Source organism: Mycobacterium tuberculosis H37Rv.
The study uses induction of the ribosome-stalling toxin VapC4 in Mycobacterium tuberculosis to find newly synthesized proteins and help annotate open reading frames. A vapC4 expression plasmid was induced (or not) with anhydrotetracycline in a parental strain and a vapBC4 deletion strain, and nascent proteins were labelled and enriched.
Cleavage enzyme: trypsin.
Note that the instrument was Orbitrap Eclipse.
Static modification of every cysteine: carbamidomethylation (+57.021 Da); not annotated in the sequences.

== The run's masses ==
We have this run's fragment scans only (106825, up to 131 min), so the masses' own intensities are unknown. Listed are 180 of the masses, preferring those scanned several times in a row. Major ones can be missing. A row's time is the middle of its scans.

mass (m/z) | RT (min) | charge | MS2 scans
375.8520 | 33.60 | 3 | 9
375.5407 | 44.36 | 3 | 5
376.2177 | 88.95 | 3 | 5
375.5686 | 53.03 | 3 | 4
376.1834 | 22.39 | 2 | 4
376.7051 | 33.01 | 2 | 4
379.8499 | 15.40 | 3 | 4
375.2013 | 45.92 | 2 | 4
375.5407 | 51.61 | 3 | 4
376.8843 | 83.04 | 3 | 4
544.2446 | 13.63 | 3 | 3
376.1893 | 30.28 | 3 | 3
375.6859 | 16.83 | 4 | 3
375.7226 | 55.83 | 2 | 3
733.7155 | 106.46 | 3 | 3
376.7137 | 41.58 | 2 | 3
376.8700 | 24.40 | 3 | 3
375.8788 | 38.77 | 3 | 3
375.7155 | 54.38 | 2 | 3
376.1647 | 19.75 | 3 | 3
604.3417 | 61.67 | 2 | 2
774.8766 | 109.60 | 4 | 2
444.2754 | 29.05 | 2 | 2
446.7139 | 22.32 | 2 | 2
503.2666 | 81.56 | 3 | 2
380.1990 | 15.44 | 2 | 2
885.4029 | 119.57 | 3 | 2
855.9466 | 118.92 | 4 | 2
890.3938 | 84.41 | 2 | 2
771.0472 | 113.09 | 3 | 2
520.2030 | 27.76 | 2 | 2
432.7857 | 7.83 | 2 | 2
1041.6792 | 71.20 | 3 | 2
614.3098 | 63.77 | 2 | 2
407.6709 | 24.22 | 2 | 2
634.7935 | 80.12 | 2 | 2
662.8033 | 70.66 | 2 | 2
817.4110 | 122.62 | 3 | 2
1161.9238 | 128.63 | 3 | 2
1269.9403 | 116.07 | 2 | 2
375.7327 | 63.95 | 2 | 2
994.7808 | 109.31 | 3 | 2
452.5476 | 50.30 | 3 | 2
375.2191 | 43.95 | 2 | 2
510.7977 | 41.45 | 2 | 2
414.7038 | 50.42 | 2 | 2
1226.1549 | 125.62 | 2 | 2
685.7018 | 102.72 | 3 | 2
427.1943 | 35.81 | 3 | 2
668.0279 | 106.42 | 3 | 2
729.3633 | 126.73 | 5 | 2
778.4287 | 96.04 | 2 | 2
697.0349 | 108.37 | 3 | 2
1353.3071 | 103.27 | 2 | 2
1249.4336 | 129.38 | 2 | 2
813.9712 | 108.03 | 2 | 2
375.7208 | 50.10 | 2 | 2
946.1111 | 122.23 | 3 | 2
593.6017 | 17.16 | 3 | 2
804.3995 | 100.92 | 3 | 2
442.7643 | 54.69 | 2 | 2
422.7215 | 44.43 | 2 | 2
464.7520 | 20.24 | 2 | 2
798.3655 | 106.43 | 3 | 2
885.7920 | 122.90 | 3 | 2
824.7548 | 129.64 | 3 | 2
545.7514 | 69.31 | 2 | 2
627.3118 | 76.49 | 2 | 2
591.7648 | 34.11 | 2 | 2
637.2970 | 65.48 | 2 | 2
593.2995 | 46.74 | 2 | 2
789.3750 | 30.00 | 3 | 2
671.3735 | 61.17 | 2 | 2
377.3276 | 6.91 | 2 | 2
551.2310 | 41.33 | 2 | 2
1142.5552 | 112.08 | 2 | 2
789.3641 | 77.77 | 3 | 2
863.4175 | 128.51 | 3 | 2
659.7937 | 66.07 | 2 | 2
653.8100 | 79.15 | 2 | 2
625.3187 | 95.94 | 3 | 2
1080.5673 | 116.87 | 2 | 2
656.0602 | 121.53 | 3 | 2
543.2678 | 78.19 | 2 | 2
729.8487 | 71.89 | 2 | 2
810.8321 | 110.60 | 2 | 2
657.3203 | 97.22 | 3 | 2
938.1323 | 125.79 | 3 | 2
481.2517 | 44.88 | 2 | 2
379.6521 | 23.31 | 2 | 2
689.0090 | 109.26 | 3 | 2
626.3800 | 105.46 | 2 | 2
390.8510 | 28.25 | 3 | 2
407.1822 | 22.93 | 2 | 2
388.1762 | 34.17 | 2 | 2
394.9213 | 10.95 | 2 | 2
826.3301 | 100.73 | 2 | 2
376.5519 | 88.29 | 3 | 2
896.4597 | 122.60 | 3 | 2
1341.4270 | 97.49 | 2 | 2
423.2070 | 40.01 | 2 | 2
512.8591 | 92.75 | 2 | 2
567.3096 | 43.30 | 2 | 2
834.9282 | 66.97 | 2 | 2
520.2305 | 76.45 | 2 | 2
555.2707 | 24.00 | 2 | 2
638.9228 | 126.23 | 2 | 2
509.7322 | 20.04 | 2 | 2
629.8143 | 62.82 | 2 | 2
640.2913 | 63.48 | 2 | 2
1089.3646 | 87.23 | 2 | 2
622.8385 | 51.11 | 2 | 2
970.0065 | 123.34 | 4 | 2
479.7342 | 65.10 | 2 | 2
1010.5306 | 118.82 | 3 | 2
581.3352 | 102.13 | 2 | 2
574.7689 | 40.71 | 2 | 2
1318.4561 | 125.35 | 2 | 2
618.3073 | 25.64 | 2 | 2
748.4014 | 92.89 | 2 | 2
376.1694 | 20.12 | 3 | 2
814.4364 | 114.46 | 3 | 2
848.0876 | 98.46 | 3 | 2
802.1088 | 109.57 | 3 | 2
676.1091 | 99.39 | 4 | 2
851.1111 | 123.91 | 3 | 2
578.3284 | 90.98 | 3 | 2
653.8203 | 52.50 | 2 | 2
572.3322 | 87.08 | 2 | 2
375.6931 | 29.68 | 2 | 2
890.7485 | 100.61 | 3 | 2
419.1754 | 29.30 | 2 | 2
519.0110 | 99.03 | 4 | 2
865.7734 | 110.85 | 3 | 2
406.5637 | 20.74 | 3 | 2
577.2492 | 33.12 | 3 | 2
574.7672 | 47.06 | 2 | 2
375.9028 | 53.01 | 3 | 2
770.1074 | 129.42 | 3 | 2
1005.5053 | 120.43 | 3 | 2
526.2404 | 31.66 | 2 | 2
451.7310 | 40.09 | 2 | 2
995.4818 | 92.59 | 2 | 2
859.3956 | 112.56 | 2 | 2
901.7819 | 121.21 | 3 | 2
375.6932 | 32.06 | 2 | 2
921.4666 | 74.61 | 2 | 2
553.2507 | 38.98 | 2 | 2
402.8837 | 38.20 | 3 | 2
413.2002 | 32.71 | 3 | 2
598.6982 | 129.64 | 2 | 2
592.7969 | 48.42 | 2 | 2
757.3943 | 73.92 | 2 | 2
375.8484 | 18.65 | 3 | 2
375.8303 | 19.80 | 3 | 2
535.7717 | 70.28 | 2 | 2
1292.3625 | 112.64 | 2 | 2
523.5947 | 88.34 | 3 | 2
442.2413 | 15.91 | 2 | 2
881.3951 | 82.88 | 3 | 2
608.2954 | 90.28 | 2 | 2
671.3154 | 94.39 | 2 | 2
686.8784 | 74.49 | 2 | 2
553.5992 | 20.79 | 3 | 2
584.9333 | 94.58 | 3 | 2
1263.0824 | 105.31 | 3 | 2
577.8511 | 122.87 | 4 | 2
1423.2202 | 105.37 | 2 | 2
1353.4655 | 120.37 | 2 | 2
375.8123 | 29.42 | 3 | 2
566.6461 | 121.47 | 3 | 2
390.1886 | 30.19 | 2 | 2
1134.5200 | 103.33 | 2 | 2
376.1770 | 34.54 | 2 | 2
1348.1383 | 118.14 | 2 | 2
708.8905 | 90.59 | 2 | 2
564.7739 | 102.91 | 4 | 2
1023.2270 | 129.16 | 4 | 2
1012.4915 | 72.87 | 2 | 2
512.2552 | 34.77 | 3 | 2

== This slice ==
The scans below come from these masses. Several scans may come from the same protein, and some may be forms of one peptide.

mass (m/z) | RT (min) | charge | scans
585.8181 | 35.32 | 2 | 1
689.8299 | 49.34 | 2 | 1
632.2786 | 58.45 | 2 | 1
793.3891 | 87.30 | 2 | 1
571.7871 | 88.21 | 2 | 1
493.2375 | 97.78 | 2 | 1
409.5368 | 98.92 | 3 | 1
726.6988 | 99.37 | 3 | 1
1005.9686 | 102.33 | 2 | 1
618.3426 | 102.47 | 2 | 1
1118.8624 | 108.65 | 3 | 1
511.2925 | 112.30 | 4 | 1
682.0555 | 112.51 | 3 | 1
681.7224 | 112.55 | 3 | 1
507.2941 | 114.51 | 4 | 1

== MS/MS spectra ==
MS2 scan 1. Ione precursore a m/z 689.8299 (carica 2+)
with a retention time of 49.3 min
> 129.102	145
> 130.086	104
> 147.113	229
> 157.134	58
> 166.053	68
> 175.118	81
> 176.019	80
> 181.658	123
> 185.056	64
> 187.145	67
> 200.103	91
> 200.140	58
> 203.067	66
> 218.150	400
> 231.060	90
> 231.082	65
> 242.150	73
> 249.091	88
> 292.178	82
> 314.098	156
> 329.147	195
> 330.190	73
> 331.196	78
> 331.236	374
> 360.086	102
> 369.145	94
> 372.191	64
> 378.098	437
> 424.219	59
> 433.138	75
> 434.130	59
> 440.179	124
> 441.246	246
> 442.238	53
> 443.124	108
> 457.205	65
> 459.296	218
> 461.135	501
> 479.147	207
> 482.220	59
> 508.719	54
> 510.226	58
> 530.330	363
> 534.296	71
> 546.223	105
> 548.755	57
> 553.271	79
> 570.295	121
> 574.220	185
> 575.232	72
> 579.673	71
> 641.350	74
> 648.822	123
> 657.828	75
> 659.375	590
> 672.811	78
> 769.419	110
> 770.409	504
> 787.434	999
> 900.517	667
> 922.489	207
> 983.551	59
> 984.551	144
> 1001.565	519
Interpreted peaks: y1 147.11; y2 218.15; y3 331.24; y4 459.30; y5 530.33; y6 659.38; y6 2+ 330.19; y7 787.43; y8 900.52; y9 1001.57; b2 231.06; b3 378.10; b4 479.15; y1-H2O 129.10; y1-NH3 130.09; y2-H2O 200.14; y7-H2O 769.42; y7-NH3 770.41; y9-H2O 983.55; b3-CH4SO 314.10; b3-H2O 360.09; b4-H2O 461.14; b5-H2O 574.22; a2 203.07; precursor-CH4SO 2+ 657.83; int AQ 200.10; int M[Oxidation]T-H2O 231.08; int LQ 242.15; int M[Oxidation]T 249.09; int QEA 329.15; int QEAQ 457.21
Top candidate: DDM[Oxidation]TLQEAQIAK
How sure: confident

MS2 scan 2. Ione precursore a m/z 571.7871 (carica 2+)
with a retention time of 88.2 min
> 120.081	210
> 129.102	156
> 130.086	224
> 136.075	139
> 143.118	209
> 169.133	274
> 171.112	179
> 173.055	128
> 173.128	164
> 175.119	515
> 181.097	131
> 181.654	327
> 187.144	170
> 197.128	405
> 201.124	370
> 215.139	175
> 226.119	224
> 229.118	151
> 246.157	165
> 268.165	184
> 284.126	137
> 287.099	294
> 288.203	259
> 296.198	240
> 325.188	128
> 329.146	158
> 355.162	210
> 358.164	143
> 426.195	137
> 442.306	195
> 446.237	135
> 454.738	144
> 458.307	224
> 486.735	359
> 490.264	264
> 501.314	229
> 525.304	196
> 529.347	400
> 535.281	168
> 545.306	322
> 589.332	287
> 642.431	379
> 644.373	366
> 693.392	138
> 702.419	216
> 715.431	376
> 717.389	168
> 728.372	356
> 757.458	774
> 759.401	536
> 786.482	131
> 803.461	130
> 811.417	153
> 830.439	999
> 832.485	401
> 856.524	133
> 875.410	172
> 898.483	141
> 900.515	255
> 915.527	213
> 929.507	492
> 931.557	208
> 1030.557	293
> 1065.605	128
Interpreted peaks: y1 175.12; y2 246.16; y6 728.37; y7 875.41; y8 2+ 486.74; b2 171.11; b3 268.17; y8-CH4SO 2+ 454.74; a2 143.12; immonium F 120.08
Top candidate: GLPM[Oxidation]SFTFAR
How sure: fairly confident
Another precursor seems to contribute: LTVADVVAEAR (2+, m/z 572.32): b2 215.14; y4 446.24; y5 545.31; y6 644.37; y7 759.40; y8 830.44; b9 898.48; y9 929.51; y10 1030.56

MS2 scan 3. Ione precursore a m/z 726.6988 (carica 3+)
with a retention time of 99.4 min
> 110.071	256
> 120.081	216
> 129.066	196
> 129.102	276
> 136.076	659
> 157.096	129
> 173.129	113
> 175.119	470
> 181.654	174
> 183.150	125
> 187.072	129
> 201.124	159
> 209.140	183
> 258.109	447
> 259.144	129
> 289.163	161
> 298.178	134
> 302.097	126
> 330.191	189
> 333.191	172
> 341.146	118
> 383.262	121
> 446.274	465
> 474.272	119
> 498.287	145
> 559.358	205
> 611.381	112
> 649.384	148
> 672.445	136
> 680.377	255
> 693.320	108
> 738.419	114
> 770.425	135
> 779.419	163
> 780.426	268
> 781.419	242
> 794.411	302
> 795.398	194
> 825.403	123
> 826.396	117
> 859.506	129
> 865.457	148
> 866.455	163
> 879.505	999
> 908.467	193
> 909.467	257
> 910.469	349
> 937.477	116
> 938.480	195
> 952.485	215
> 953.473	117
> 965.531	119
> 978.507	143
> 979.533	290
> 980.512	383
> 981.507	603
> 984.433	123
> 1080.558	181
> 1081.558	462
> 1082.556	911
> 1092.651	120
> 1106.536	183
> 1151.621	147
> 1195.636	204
Interpreted peaks: y1 175.12; y6 680.38; y7 794.41; y8 865.46; y9 952.49; b3 298.18; b7 738.42; y2-NH3 259.14; b9-NH3 978.51; a2 183.15; immonium F 120.08; y8 iso1 866.46
Top candidate: LPSIPMVQECASANGFTVTR
How sure: fairly confident
Another precursor seems to contribute: AGEITAEMAFIAAR (2+, m/z 725.87): b2 129.07; b3 258.11; y7 779.42; y8 908.47; y10 1080.56

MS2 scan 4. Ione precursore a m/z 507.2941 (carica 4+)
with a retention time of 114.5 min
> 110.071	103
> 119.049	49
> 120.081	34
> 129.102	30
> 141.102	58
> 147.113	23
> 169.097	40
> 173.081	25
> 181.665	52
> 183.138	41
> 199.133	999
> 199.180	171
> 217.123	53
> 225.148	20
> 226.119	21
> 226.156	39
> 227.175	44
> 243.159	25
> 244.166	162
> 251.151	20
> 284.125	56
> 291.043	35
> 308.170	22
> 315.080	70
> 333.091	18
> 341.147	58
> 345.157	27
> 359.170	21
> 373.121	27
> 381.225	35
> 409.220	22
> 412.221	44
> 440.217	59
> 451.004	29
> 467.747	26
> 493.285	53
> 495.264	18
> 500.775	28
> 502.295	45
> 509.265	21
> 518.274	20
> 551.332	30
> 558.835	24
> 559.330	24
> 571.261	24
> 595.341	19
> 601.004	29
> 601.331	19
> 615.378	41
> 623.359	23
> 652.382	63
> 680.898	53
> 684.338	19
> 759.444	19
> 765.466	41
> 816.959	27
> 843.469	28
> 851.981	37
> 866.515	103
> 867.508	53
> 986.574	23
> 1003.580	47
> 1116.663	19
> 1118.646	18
Interpreted peaks: y1 147.11; y2 244.17; y3 381.23; y5 551.33; y6 652.38; y7 765.47; y8 866.52; y9 1003.58; y9 2+ 502.30; y10 1116.66; y10 2+ 558.84; y11 2+ 615.38; y12 2+ 680.90; y16 2+ 851.98; b2 227.18; y1-H2O 129.10; y2-H2O 226.16; y9-H2O 2+ 493.29; y16-NH3 2+ 843.47; a2 199.18; int PAD 284.13; int PADG 341.15; int TGLH 409.22; int PADGV 440.22; int PADGVM 571.26; immonium H 110.07
Top candidate: LLPADGVMLLHTITGLHPK
How sure: confident

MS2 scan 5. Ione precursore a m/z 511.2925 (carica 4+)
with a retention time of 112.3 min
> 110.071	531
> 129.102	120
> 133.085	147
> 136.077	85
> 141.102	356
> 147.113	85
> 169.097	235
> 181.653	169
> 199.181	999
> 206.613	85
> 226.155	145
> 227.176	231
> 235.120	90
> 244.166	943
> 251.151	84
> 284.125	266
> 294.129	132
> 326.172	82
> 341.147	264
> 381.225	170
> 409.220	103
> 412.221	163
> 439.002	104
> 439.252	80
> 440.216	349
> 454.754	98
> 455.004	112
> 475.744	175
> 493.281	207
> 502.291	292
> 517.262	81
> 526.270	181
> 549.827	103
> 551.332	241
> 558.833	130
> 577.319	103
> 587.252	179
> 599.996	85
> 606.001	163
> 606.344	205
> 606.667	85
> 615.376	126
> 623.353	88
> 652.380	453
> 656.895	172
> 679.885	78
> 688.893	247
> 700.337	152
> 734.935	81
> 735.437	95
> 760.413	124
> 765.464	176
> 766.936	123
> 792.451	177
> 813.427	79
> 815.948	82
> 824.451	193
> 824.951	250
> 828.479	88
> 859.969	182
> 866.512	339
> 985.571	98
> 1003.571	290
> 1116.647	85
Compared with scan 4, the neutral mass is about 15.99 Da heavier. Shared peaks include that scan's y6, y7, y8, y9, y9 2+, y10, y10 2+ and y11 2+. Moved by the same mass, divided by the ion's charge: scan 4's y12 2+ to 688.89, y16 2+ to 859.97.
Interpreted peaks: y1 147.11; y2 244.17; y3 381.23; y5 551.33; y6 652.38; y7 765.46; y8 866.51; y9 1003.57; y9 2+ 502.29; y10 1116.65; y10 2+ 558.83; y11 2+ 615.38; y12 2+ 688.89; y14 2+ 766.94; y15 2+ 824.45; y16 2+ 859.97; y17 3+ 606.00; y17 4+ 454.75; b2 227.18; b8 813.43; y1-H2O 129.10; y2-H2O 226.16; y9-H2O 2+ 493.28; y10-H2O 2+ 549.83; y12-CH4SO 2+ 656.90; y12-H2O 2+ 679.89; y14-CH4SO 2+ 734.94; y15-CH4SO 2+ 792.45; a2 199.18; int PA-CO 141.10; int PA 169.10; int HP 235.12; int LH 251.15; int PAD 284.13; int PADG 341.15; int TGLH 409.22; int PADGV 440.22; int PADGVM[Oxidation] 587.25; immonium H 110.07; y17 4+ iso1 455.00; y14-CH4SO 2+ iso1 735.44; y15 2+ iso1 824.95
Top candidate: LLPADGVM[Oxidation]LLHTITGLHPK
How sure: confident

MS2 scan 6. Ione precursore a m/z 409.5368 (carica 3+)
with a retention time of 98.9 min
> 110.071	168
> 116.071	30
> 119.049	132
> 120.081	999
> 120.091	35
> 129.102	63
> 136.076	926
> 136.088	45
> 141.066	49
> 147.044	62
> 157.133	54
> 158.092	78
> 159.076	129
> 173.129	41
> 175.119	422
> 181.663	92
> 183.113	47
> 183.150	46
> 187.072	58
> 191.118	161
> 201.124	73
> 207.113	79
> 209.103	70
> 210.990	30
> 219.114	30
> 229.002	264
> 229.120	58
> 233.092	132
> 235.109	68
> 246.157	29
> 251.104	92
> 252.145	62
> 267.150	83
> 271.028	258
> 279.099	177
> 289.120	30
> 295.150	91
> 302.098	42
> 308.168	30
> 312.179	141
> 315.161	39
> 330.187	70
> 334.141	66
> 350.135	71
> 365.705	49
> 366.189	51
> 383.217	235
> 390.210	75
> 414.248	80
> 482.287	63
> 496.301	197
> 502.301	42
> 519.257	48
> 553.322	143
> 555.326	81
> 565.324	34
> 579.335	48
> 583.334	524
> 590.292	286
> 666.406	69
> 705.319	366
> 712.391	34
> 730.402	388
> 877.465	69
Interpreted peaks: y1 175.12; y2 312.18; y3 383.22; y4 496.30; y5 583.33; y6 730.40; y6 2+ 365.71; y7 877.47; b2 279.10; b3 350.14; y1-NH3 158.09; y2-NH3 295.15; y3-NH3 366.19; y5-H2O 565.32; y6-H2O 712.39; a2 251.10; int DA-CO 159.08; int SL-CO 173.13; int SL-H2O 183.11; int DA 187.07; int AF-CO 191.12; int SL 201.12; int FS-CO 207.11; int AH 209.10; int AF 219.11; int FS 235.11; int DAF 334.14; immonium H 110.07; immonium F 120.08; immonium Y 136.08
Top candidate: YDAFFSLAHR
How sure: confident

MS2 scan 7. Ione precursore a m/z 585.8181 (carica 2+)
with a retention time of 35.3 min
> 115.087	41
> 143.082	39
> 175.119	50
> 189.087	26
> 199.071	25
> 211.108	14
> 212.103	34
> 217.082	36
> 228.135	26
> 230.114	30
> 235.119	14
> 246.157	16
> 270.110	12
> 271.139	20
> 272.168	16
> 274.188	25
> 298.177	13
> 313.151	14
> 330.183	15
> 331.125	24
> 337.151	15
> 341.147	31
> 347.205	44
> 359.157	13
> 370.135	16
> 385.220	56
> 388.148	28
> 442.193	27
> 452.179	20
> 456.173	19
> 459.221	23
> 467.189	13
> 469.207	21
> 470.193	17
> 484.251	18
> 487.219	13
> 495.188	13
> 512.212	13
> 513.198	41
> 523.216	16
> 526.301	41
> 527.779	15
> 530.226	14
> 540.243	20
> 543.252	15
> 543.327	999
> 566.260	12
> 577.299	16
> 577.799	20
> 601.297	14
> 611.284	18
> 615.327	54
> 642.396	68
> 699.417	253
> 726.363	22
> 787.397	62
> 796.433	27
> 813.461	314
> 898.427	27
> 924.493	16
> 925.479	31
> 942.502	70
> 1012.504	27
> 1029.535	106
Interpreted peaks: y5 615.33; b2 228.14; y6-NH3 726.36; y8-H2O 925.48; y9-NH3 2+ 527.78; b2-NH3 211.11; precursor-NH3 2+ 577.30; precursor-NH3 2+ iso1 577.80
Top candidate: VQSLQPHYAK
How sure: tentative
Another precursor seems to contribute: AASENGVPVTAR (2+, m/z 586.31): b2 143.08; y1 175.12; b3 230.11; y2 246.16; y3 347.21; b4 359.16; y5 543.33; y6 642.40; y7 699.42; y8 813.46; y9 942.50; y10 1029.54

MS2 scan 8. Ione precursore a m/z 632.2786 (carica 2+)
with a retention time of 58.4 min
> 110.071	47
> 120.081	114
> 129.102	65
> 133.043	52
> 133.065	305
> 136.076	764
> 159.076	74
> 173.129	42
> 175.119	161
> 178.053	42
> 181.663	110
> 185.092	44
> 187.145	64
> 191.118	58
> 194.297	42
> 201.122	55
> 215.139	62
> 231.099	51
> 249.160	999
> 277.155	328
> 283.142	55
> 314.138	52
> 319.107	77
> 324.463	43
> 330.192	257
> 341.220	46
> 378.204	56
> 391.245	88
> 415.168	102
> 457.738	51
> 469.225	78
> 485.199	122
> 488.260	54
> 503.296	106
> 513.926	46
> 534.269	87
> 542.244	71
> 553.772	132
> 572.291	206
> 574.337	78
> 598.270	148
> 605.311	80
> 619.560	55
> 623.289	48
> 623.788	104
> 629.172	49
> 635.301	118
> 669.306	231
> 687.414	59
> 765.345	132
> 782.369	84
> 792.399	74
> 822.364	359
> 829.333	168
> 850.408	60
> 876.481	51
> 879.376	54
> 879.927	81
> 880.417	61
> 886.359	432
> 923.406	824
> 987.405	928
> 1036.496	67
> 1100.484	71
Interpreted peaks: y1 175.12; y3 469.23; y4 598.27; y5 669.31; y6 829.33; y6 2+ 415.17; y7 886.36; y8 987.41; y9 1100.48; b2 277.16; b3 378.20; y4-CH4SO 534.27; y7-CH4SO 822.36; y8-CH4SO 923.41; y8-H2O 2+ 485.20; y9-CH4SO 1036.50; y9-NH3 2+ 542.24; a2 249.16; int TG 159.08; int LT-CO 187.15; int LT 215.14; int TGC 319.11; immonium F 120.08; immonium C(cam) 133.04; immonium Y 136.08
Top candidate: YLTGCAEM[Oxidation]FR
How sure: confident

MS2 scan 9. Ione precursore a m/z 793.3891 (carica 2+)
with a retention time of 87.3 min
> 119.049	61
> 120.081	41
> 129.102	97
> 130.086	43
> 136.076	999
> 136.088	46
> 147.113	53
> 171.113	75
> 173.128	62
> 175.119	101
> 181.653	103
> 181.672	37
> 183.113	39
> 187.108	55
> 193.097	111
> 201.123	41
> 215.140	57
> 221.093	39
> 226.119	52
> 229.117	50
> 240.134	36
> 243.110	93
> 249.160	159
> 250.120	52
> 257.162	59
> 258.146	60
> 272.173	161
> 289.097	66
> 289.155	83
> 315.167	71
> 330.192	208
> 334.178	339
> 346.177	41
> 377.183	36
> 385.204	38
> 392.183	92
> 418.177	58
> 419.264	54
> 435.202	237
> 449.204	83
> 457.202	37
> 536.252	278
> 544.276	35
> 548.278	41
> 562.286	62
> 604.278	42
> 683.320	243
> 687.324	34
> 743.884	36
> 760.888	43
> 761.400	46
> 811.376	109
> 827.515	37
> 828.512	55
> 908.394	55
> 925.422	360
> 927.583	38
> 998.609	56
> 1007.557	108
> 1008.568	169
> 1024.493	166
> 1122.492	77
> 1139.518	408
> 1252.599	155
Interpreted peaks: y1 147.11; y3 435.20; y4 536.25; y5 683.32; y6 811.38; y7 925.42; y8 1024.49; y9 1139.52; y10 1252.60; b2 171.11; b3 334.18; b5 562.29; y1-H2O 129.10; y1-NH3 130.09; y2-H2O 257.16; y2-NH3 258.15; y3-NH3 418.18; y7-NH3 908.39; y9-NH3 1122.49; b5-H2O 544.28; int GY-CO 193.10; int ID-CO 201.12; int GY 221.09; int ID 229.12; int NQ 243.11; int CQ 289.10; int QFT 377.18; int YID 392.18; int GYID 449.20; int DVNQ 457.20; immonium F 120.08; immonium Y 136.08
Top candidate: IGYIDVNQFTCQK
How sure: confident

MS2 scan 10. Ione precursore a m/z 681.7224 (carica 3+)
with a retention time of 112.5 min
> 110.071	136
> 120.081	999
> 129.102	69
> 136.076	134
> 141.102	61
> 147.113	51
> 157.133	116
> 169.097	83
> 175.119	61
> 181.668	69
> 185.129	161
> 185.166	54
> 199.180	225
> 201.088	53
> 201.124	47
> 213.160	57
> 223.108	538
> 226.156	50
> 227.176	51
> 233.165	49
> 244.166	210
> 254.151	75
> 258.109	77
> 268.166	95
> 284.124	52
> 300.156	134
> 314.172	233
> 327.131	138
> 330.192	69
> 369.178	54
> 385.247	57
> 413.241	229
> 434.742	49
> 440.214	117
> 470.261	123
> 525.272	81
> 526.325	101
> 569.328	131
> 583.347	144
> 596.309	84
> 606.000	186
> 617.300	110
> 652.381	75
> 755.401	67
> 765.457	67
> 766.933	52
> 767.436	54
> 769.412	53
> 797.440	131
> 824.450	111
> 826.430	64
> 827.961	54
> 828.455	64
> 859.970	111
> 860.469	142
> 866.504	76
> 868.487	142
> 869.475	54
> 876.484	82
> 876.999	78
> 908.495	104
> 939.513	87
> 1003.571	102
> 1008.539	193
Interpreted peaks: y1 147.11; y2 244.17; y6 652.38; y7 765.46; y8 866.50; y9 1003.57; y14 2+ 766.93; y15 2+ 824.45; y16 2+ 859.97; y17 2+ 908.50; y17 3+ 606.00; b2 227.18; y1-H2O 129.10; y2-H2O 226.16; b18-H2O 2+ 939.51; a2 199.18; immonium H 110.07; y14 2+ iso1 767.44; y16 2+ iso1 860.47
Top candidate: LLPADGVM[Oxidation]LLHTITGLHPK isolated at M+1
How sure: confident

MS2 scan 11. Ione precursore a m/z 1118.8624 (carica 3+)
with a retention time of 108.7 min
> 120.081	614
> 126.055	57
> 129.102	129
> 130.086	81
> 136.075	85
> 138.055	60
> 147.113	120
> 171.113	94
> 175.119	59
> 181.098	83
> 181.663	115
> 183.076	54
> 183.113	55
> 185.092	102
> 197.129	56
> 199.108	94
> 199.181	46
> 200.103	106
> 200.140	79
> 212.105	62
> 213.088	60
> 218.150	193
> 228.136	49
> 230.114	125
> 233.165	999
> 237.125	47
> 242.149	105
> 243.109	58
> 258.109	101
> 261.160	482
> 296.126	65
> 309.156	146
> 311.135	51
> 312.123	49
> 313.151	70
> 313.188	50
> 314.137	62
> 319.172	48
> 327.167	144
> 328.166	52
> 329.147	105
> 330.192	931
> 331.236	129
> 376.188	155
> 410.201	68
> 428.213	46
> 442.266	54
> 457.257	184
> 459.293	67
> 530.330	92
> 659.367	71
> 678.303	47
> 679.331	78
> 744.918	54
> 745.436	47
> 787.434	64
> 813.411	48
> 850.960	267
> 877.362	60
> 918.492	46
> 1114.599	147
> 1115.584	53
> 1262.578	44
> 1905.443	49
Relative to scan 1, this peptide measures about 1975.92 Da heavier. Recurring here: that scan's y1, y2, y3, y4, y5, y6, y6 2+ and y7.
Interpreted peaks: y1 147.11; y2 218.15; y3 331.24; y4 459.29; y5 530.33; y6 659.37; y6 2+ 330.19; y7 787.43; b2 261.16; y1-H2O 129.10; y1-NH3 130.09; y2-H2O 200.14; y4-NH3 442.27; y10-H2O 1114.60; y10-NH3 1115.58; a2 233.17; int PT-CO 171.11; int PT-H2O 181.10; int DP-CO 185.09; int PT 199.11; int AQ 200.10; int TQ-H2O 212.11; int DP 213.09; int TQ 230.11; int LQ 242.15; int QE 258.11; int DPT-H2O 296.13; int PTQ-H2O 309.16; int QEA-H2O 311.14; int AQI 313.19; int DPT 314.14; int PTQ 327.17; int QEA 329.15; int FLD 376.19; int PTQT 428.21; immonium F 120.08; immonium Y 136.08
Top candidate: LFLDPTQTYSCAYFERDDMTLQEAQIAK
How sure: fairly confident

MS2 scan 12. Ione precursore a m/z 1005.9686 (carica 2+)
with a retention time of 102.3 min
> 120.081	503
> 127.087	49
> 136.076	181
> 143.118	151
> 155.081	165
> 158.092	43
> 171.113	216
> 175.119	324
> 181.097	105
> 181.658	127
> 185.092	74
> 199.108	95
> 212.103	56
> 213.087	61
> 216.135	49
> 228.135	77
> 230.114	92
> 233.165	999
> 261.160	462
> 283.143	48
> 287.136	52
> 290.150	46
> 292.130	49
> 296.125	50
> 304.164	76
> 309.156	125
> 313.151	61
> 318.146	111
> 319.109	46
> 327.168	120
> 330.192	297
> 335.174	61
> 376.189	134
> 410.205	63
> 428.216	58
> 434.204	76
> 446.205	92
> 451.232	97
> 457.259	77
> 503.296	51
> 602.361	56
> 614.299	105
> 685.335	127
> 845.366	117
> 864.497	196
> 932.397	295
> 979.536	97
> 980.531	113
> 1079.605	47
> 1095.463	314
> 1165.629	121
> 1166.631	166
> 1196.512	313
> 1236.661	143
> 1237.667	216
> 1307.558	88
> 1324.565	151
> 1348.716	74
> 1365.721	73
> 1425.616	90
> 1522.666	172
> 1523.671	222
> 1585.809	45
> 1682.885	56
Interpreted peaks: y1 175.12; y2 304.16; y3 451.23; y4 614.30; y5 685.34; y6 845.37; y7 932.40; y8 1095.46; y9 1196.51; y10 1324.57; y11 1425.62; y12 1522.67; b2 261.16; y1-NH3 158.09; y2-NH3 287.14; y3-NH3 434.20; a2 233.17; int PT-H2O 181.10; int DP-CO 185.09; int PT 199.11; int TQ-H2O 212.10; int DP 213.09; int TQ 230.11; int PTQ-H2O 309.16; int SCA 319.11; int PTQ 327.17; int FLD 376.19; int PTQT 428.22; immonium F 120.08; immonium Y 136.08; y12 iso1 1523.67
Top candidate: LFLDPTQTYSCAYFER
How sure: confident
Another precursor seems to contribute: AVGTPGYQASVDYVVNTLR (2+, m/z 1005.52): b2 171.11; b3 228.14; y4 503.30; y5 602.36; y7 864.50; y10 1165.63; y11 1236.66

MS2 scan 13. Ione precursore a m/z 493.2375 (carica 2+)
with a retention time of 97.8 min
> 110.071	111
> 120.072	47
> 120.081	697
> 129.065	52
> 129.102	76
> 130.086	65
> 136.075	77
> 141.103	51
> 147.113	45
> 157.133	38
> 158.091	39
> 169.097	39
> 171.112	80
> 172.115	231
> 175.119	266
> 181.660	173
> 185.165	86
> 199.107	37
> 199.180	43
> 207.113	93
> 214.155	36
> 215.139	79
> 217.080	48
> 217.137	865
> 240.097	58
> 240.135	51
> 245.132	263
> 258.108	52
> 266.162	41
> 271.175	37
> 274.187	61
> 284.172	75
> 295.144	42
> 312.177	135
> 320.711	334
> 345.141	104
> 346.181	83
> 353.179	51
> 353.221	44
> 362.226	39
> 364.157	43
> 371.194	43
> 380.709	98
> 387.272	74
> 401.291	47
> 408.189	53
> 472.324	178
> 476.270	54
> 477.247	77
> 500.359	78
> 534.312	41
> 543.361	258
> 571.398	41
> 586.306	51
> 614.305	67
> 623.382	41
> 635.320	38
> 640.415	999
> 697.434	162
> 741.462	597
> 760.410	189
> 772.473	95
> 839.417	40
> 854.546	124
Interpreted peaks: no assignments
Top candidate: no reliable match
Some peaks fit a peptide that may have been co-isolated: MITPAALLR (2+, m/z 493.30): y1 175.12; b2 245.13; b3 346.18; y4 472.32; y5 543.36; y6 640.42; y7 741.46; y8 854.55

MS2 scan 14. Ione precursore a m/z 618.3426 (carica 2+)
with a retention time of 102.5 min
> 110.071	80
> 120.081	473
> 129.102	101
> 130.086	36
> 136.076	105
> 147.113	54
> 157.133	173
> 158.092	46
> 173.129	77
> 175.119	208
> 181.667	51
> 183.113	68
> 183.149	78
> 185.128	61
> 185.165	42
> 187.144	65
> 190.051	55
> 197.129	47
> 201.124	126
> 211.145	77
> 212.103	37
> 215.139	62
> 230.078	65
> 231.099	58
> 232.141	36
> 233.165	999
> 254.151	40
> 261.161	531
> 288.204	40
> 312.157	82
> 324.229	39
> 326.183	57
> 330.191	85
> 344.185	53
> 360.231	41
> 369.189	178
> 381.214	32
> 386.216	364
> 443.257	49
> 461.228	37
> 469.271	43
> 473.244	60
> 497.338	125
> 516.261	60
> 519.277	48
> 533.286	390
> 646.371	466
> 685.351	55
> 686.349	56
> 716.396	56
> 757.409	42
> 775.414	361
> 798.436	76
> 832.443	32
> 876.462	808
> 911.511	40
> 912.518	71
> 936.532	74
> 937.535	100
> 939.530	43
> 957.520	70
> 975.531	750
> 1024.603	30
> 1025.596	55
Interpreted peaks: y1 175.12; y2 232.14; y4 386.22; y5 533.29; y6 646.37; y7 775.41; y8 876.46; y9 975.53; b2 261.16; b3 360.23; y1-NH3 158.09; y4-NH3 369.19; y5-NH3 516.26; y7-H2O 757.41; y9-H2O 957.52; a2 233.17; int VT-CO 173.13; int VT-H2O 183.11; int VT 201.12; int PGG 212.10; int TE 231.10; int TEI 344.19; immonium F 120.08
Top candidate: FIVTEIFPGGR
How sure: confident

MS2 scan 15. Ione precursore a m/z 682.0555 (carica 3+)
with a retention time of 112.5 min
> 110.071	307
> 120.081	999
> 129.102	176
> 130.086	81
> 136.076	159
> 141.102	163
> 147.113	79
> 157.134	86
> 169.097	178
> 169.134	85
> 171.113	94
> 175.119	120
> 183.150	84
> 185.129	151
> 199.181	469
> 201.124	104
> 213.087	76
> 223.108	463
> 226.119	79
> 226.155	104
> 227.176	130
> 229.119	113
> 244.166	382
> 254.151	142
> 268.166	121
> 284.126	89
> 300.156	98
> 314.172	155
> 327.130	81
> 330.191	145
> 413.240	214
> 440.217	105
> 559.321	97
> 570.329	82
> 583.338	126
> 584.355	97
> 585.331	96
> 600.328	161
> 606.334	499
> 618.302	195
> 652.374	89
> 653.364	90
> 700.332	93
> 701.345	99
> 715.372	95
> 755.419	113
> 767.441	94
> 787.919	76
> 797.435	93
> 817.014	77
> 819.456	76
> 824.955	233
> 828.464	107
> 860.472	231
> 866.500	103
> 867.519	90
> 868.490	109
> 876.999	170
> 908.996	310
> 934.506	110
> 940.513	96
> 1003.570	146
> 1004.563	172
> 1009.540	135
Interpreted peaks: y1 147.11; y2 244.17; y6 652.37; y9 1003.57; b2 227.18; y1-H2O 129.10; y1-NH3 130.09; y2-H2O 226.16; a2 199.18; immonium H 110.07
Top candidate: LLPADGVM[Oxidation]LLHTITGLHPK isolated at M+2
How sure: fairly confident

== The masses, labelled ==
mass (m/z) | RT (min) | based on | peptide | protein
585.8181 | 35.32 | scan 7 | VQSLQPHYAK (uncertain) | cmaA1, if the peptide is right
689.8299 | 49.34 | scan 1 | DDM[Oxidation]TLQEAQIAK | cmaA1 (or a close relative)
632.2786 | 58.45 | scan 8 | YLTGCAEM[Oxidation]FR | cmaA1
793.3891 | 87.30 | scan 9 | IGYIDVNQFTCQK | cmaA1
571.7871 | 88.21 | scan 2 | GLPM[Oxidation]SFTFAR | cmaA1
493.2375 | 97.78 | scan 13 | no label | -
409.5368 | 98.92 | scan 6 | YDAFFSLAHR | cmaA1
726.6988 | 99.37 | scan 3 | LPSIPMVQECASANGFTVTR | cmaA1
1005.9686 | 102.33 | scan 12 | LFLDPTQTYSCAYFER | cmaA1 (or a close relative)
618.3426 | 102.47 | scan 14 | FIVTEIFPGGR | cmaA1 (or a close relative)
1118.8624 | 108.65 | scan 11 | LFLDPTQTYSCAYFERDDMTLQEAQIAK | cmaA1 (or a close relative)
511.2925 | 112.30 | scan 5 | LLPADGVM[Oxidation]LLHTITGLHPK | cmaA1
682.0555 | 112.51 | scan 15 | LLPADGVM[Oxidation]LLHTITGLHPK isolated at M+2 | cmaA1
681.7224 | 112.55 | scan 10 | LLPADGVM[Oxidation]LLHTITGLHPK isolated at M+1 | cmaA1
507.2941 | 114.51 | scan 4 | LLPADGVMLLHTITGLHPK | cmaA1

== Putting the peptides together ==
- Scans 1, 2, 3, 4, 5, 6, 8, 9, 10, 11, 12, 14 and 15: 10 peptides of Cyclopropane mycolic acid synthase 1 (cmaA1, P9WPB7). These scans cover residues 25-52, 147-175, 181-190, 194-224 and 265-287 of its 287 residues. 4 of the peptides could also come from a close relative. Scan 7 may belong here too.